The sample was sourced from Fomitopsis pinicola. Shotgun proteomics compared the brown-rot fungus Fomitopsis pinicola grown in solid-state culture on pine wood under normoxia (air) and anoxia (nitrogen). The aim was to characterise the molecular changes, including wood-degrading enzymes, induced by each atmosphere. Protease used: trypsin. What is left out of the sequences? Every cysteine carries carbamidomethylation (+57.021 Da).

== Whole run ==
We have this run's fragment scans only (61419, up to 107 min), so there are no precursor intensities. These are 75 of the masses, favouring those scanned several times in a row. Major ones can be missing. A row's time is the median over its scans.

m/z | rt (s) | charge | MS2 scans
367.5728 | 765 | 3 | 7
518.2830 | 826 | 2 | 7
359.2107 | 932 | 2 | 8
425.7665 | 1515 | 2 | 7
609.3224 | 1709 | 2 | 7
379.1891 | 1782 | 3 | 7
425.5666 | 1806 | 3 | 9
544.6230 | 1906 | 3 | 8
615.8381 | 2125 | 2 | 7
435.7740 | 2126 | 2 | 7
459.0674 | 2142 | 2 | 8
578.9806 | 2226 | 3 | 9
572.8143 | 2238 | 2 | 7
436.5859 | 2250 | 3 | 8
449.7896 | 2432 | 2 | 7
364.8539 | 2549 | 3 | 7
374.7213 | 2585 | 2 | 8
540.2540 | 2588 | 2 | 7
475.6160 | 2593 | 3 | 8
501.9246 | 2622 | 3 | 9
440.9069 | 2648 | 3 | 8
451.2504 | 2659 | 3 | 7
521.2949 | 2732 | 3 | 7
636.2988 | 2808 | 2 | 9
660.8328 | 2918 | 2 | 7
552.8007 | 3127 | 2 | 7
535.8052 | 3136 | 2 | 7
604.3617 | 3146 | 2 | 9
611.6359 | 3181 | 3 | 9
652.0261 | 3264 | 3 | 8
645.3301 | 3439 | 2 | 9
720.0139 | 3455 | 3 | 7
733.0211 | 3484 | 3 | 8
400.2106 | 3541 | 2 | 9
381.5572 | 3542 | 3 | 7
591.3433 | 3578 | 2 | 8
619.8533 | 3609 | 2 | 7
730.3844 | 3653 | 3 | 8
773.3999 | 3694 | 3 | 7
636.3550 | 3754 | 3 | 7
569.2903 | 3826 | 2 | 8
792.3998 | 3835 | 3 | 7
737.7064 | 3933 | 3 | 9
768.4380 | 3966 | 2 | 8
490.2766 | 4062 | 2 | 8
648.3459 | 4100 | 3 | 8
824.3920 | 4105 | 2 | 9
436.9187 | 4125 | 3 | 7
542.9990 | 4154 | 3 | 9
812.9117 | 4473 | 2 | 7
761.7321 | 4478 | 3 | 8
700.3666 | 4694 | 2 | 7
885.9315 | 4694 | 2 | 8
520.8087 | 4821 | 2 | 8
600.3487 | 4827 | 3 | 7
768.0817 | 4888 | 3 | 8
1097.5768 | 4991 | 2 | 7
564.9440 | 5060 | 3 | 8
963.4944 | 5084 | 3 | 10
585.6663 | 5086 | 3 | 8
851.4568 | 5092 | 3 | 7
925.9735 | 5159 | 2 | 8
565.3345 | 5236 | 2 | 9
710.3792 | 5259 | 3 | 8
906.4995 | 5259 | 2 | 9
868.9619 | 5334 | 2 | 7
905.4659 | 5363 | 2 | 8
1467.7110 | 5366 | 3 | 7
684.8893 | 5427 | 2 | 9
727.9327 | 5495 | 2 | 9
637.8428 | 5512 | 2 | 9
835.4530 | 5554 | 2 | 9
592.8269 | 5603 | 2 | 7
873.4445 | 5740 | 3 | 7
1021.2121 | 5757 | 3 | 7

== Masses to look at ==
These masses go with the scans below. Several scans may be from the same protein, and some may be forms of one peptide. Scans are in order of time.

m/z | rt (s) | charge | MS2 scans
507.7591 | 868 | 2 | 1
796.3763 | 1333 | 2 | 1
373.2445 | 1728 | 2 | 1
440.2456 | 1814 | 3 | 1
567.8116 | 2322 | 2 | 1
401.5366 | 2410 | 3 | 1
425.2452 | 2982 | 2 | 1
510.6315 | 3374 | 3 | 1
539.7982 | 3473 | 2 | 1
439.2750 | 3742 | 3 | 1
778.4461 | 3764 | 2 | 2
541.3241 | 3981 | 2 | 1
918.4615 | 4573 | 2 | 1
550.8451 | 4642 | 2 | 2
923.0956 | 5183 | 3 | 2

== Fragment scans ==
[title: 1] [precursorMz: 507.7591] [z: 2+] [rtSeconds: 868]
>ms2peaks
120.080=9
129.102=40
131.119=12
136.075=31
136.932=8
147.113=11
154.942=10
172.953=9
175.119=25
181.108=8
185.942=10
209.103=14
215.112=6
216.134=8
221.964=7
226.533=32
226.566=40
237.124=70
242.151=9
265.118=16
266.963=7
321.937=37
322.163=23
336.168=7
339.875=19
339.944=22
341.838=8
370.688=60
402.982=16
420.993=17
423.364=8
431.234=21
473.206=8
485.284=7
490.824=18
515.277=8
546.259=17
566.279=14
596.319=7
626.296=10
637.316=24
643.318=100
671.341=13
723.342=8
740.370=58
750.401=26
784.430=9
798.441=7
Interpreted peaks: 147.11 is y1 +K; 566.28 is y6; 750.40 is y8 +IA; 265.12 is b2 +TY; 637.32 is b6; 129.10 is y1-H2O; 431.23 is b4-H2O; 237.12 is a2; 136.08 is immonium Y
Proposed peptide: TYIASTSSGK - 90%
Protein: Nucleoporin Nup133/Nup155-like C-terminal domain-containing protein (FOMPIDRAFT_1061291, S8E019, Fomitopsis schrenkii)

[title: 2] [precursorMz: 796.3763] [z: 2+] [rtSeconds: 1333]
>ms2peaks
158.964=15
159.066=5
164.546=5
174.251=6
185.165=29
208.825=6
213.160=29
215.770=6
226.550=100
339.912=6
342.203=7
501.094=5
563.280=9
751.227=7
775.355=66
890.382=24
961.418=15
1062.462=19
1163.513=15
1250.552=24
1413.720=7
Interpreted peaks: 563.28 is y5; 775.36 is y7 +PD; 890.38 is y8 +D; 961.42 is y9 +A; 1062.46 is y10 +T; 1163.51 is y11 +T; 1250.55 is y12 +S; 213.16 is b2 +LV; 342.20 is b3 +E; 185.17 is a2
Proposed peptide: LVESTTADPDTAESR - 99%
Protein: Nucleoporin Nup133/Nup155-like C-terminal domain-containing protein (FOMPIDRAFT_1061291, S8E019, Fomitopsis schrenkii)

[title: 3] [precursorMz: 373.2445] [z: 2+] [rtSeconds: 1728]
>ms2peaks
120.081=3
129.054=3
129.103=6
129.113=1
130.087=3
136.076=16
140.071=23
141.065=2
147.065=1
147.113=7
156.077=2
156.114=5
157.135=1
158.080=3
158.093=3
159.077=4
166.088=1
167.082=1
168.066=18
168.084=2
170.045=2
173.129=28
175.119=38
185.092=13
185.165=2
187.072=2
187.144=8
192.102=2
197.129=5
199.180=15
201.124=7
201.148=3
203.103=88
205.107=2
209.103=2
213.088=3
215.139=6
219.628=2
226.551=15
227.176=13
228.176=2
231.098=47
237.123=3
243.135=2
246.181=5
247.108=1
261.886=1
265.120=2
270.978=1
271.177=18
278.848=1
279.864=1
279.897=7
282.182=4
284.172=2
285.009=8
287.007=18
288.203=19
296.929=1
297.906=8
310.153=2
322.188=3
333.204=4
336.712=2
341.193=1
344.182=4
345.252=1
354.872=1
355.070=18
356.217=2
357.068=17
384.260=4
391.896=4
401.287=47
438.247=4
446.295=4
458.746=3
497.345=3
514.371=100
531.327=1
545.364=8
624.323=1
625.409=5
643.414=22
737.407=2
Interpreted peaks: 147.11 is y1 +K; 246.18 is y2 +V; 345.25 is y3 +V; 446.30 is y4 +T; 545.36 is y5 +V; 201.12 is b2 +SL; 129.10 is y1-H2O; 130.09 is y1-NH3; 215.14 is y4-NH3(2+); 282.18 is b3-H2O; 173.13 is a2
Proposed peptide: SLVTVVK - 70%
Protein: chitinase (FOMPIDRAFT_158274, S8FH43, Fomitopsis schrenkii), if the peptide is right

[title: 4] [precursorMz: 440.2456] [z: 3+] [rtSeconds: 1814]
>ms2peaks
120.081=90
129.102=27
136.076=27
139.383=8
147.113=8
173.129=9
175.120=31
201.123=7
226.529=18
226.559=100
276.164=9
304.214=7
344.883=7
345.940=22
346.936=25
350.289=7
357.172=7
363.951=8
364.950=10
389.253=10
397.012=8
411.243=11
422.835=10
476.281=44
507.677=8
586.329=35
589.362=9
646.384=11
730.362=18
Interpreted peaks: 175.12 is y1 +R; 276.16 is y2 +T; 389.25 is y3 +L; 476.28 is y4 +S; 589.36 is y5 +L; 646.38 is y6 +G; 586.33 is y11(2+); 730.36 is b7; 357.17 is b7-NH3(2+); 173.13 is int LS-CO; 201.12 is int LS; 120.08 is immonium F
Proposed peptide: FGRPQSGLSLTR - 99%
Protein: Nucleoporin Nup133/Nup155-like C-terminal domain-containing protein (FOMPIDRAFT_1061291, S8E019, Fomitopsis schrenkii)

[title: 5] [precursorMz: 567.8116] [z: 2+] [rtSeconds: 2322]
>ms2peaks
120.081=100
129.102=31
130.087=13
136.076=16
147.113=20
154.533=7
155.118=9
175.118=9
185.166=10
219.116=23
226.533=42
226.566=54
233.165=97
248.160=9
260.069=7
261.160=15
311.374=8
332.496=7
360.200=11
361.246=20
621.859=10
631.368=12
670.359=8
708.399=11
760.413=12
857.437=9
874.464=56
Interpreted peaks: 147.11 is y1 +K; 248.16 is y2 +T; 361.25 is y3 +L; 631.37 is y6 +NGV; 760.41 is y7 +E; 874.46 is y8 +N; 261.16 is b2 +FI; 129.10 is y1-H2O; 130.09 is y1-NH3; 857.44 is y8-NH3; 233.17 is a2; 120.08 is immonium F
Proposed peptide: FINENGVLTK - 99%
Protein: Nucleoporin Nup133/Nup155-like C-terminal domain-containing protein (FOMPIDRAFT_1061291, S8E019, Fomitopsis schrenkii)

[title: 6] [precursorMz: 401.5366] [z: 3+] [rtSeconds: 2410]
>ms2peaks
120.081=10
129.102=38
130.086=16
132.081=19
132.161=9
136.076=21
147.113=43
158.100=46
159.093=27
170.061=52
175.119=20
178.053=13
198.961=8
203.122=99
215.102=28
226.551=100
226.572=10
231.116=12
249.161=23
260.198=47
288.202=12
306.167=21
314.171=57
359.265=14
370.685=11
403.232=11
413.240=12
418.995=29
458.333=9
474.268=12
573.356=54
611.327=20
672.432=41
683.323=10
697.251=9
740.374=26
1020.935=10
Interpreted peaks: 175.12 is y1 +R; 288.20 is y2 +L; 474.27 is y4 +GE; 611.33 is y5 +H; 306.17 is y5(2+); 740.37 is y6 +E; 370.69 is y6(2+); 136.08 is immonium Y; 159.09 is immonium W
Proposed peptide: WYIEHGELR - 99%
Protein: Nucleoporin Nup133/Nup155-like C-terminal domain-containing protein (FOMPIDRAFT_1061291, S8E019, Fomitopsis schrenkii)

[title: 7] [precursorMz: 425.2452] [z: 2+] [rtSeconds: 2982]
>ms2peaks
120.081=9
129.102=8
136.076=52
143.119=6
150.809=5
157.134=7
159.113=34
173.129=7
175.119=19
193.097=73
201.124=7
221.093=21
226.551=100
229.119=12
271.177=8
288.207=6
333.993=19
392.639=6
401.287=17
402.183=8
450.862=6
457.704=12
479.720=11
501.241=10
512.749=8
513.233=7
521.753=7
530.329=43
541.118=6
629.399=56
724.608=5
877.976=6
Interpreted peaks: 175.12 is y1 +R; 288.21 is y2 +L; 401.29 is y3 +L; 530.33 is y4 +E; 629.40 is y5 +V; 221.09 is b2 +GY; 271.18 is y2-NH3; 193.10 is a2; 201.12 is int VE-CO; 229.12 is int VE; 136.08 is immonium Y
Proposed peptide: GYVELLR - 99%
Protein: chitinase (FOMPIDRAFT_158274, S8FH43, Fomitopsis schrenkii)

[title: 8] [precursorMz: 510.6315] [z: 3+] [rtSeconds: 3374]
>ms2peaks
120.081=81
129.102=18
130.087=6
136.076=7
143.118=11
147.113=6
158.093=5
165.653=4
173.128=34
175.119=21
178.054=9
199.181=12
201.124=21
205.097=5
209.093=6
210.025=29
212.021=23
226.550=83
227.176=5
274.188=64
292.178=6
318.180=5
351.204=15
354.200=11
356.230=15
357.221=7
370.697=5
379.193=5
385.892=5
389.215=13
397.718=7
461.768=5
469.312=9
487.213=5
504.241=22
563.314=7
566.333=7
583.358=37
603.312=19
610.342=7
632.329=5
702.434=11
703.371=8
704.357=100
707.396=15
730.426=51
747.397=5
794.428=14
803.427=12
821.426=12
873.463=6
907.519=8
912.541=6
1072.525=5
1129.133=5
Interpreted peaks: 175.12 is y1 +R; 610.34 is y5; 707.40 is y6 +P; 354.20 is y6(2+); 794.43 is y7 +S; 397.72 is y7(2+); 907.52 is y8 +I; 158.09 is y1-NH3; 209.09 is b2-H2O
Proposed peptide: EPGLIIISPQGHIR - 90%
Protein: Nucleoporin Nup133/Nup155-like C-terminal domain-containing protein (FOMPIDRAFT_1061291, S8E019, Fomitopsis schrenkii)
Probably co-isolated: KGVAINFVTVDDVR, 3+, precursor 511.62. Ions: 274.19 is y2; 356.23 is b4; 389.22 is y3; 469.31 is b5; 504.24 is y4; 583.36 is b6; 603.31 is y5; 704.36 is y6; 730.43 is b7; 803.43 is y7

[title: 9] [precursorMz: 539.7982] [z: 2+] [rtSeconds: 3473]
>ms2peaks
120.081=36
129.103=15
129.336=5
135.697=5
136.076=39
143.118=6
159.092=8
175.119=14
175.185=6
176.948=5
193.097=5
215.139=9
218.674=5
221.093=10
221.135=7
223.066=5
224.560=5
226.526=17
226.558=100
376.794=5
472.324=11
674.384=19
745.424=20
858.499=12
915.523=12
Interpreted peaks: 175.12 is y1 +R; 472.32 is y4 +ALL; 674.38 is y6 +SD; 745.42 is y7 +A; 858.50 is y8 +L; 915.52 is y9 +G; 221.09 is b2 +YG; 193.10 is a2; 136.08 is immonium Y
Proposed peptide: YGLASDALLR - 99%
Protein: Nucleoporin Nup133/Nup155-like C-terminal domain-containing protein (FOMPIDRAFT_1061291, S8E019, Fomitopsis schrenkii)

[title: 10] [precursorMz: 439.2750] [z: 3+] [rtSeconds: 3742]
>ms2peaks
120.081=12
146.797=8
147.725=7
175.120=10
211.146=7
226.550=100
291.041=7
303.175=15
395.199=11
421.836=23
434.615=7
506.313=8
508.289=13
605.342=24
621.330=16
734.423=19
Interpreted peaks: 175.12 is y1 +R; 508.29 is y4 +LYG; 605.34 is y5 +P; 303.18 is y5(2+)
Proposed peptide: SKIVLGIPLYGR - 90%
Protein: chitinase (FOMPIDRAFT_158274, S8FH43, Fomitopsis schrenkii)

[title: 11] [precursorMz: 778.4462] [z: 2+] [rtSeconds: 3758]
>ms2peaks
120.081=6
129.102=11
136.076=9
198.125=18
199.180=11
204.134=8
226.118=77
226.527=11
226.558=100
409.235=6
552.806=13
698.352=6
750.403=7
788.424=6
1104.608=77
Interpreted peaks: 204.13 is y2 +GK; 1104.61 is y11; 552.81 is y11(2+); 129.10 is y1-H2O; 199.18 is a2; 136.08 is immonium Y
Proposed peptide: LLPQPGYVNSVALGK - 60%
Protein: Nucleoporin Nup133/Nup155-like C-terminal domain-containing protein (FOMPIDRAFT_1061291, S8E019, Fomitopsis schrenkii), if the peptide is right

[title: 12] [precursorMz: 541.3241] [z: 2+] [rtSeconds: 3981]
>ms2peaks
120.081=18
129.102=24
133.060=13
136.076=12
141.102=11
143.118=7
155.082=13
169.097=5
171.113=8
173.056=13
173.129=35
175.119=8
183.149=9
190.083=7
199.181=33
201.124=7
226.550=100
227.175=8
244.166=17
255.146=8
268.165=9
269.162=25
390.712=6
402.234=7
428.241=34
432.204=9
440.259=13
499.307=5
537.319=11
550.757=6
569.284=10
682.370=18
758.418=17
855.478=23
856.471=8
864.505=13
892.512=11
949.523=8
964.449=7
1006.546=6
Interpreted peaks: 244.17 is y2 +PK; 402.23 is y4 +SA; 758.42 is y7 +GLW; 855.48 is y8 +P; 428.24 is y8(2+); 227.18 is b2 +IL; 129.10 is y1-H2O; 199.18 is a2; 268.17 is int LPG
Proposed peptide: ILPGLWSAPK - 75%; or IIPGLWSAPK - 15%
Mass alone cannot separate the I and L versions.
Protein: Nucleoporin Nup133/Nup155-like C-terminal domain-containing protein (FOMPIDRAFT_1061291, S8E019, Fomitopsis schrenkii)

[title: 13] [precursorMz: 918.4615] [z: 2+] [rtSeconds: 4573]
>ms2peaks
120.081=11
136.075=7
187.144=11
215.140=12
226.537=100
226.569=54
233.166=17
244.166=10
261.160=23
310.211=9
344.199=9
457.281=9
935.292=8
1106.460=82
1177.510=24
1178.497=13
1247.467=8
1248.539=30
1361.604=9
Interpreted peaks: 1106.46 is y9; 1177.51 is y10 +A; 1248.54 is y11 +A; 1361.60 is y12 +I; 261.16 is b2 +FL; 457.28 is b4-H2O; 233.17 is a2; 187.14 is int LT-CO; 215.14 is int LT; 120.08 is immonium F; 136.08 is immonium Y
Proposed peptide: FLLTIAAPCGPDNYQR - 90%
Protein: chitinase (FOMPIDRAFT_158274, S8FH43, Fomitopsis schrenkii)

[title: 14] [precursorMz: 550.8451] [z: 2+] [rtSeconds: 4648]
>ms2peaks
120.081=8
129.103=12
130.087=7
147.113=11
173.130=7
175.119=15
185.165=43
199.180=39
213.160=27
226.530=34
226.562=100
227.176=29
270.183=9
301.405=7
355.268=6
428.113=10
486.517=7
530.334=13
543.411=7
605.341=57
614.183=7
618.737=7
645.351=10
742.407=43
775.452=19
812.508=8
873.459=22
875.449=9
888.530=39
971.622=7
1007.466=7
Interpreted peaks: 175.12 is y1 +R; 605.34 is y5; 775.45 is y7 +GI; 888.53 is y8 +L; 213.16 is b2 +IV; 185.17 is a2; 270.18 is int VLG
Proposed peptide: IVLGIPLYGR - 90%
Protein: chitinase (FOMPIDRAFT_158274, S8FH43, Fomitopsis schrenkii)

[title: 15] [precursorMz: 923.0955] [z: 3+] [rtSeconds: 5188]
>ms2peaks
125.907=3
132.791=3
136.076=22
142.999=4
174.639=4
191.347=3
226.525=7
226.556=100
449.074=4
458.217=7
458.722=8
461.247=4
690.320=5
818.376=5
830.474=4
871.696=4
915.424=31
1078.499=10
Interpreted peaks: 461.25 is y4; 690.32 is y6 +ND; 818.38 is y7 +Q; 915.42 is y8 +P; 458.22 is y8(2+); 1078.50 is y9 +Y; 136.08 is immonium Y; 458.72 is y8(2+) isotope
Proposed peptide: LLEDNALDGLDIDYEYPQNDSQAR - 60%
Protein: chitinase (FOMPIDRAFT_158274, S8FH43, Fomitopsis schrenkii), if the peptide is right

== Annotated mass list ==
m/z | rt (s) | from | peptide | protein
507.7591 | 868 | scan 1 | TYIASTSSGK | Nucleoporin Nup133/Nup155-like C-terminal domain-containing protein (S8E019)
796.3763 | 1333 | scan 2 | LVESTTADPDTAESR | Nucleoporin Nup133/Nup155-like C-terminal domain-containing protein (S8E019)
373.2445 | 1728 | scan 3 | SLVTVVK (uncertain) | chitinase (S8FH43), if the peptide is right
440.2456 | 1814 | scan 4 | FGRPQSGLSLTR | Nucleoporin Nup133/Nup155-like C-terminal domain-containing protein (S8E019)
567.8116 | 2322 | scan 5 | FINENGVLTK | Nucleoporin Nup133/Nup155-like C-terminal domain-containing protein (S8E019)
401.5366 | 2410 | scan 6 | WYIEHGELR | Nucleoporin Nup133/Nup155-like C-terminal domain-containing protein (S8E019)
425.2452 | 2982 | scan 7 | GYVELLR | chitinase (S8FH43)
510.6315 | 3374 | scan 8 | EPGLIIISPQGHIR | Nucleoporin Nup133/Nup155-like C-terminal domain-containing protein (S8E019)
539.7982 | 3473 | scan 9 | YGLASDALLR | Nucleoporin Nup133/Nup155-like C-terminal domain-containing protein (S8E019)
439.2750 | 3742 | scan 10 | SKIVLGIPLYGR | chitinase (S8FH43)
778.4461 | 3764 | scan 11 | LLPQPGYVNSVALGK (uncertain) | Nucleoporin Nup133/Nup155-like C-terminal domain-containing protein (S8E019), if the peptide is right
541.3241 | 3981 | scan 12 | ILPGLWSAPK (I or L uncertain) | Nucleoporin Nup133/Nup155-like C-terminal domain-containing protein (S8E019)
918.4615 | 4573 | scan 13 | FLLTIAAPCGPDNYQR | chitinase (S8FH43)
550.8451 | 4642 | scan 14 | IVLGIPLYGR | chitinase (S8FH43)
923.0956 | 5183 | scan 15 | LLEDNALDGLDIDYEYPQNDSQAR (uncertain) | chitinase (S8FH43), if the peptide is right

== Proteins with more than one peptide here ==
- Scans 1, 2, 4, 5, 6, 8, 9 and 12: 8 peptides of Nucleoporin Nup133/Nup155-like C-terminal domain-containing protein (FOMPIDRAFT_1061291, S8E019, Fomitopsis schrenkii). These scans cover residues 177-190, 228-237, 256-277, 582-591, 742-756, 876-884 and 918-927 of its 1197 residues. Scan 11 may belong here too.
- Scans 7, 10, 13 and 14: 4 peptides of chitinase (FOMPIDRAFT_158274, S8FH43, Fomitopsis schrenkii). These scans cover residues 150-156, 175-190 and 246-257 of its 400 residues. Scans 3 and 15 may belong here too.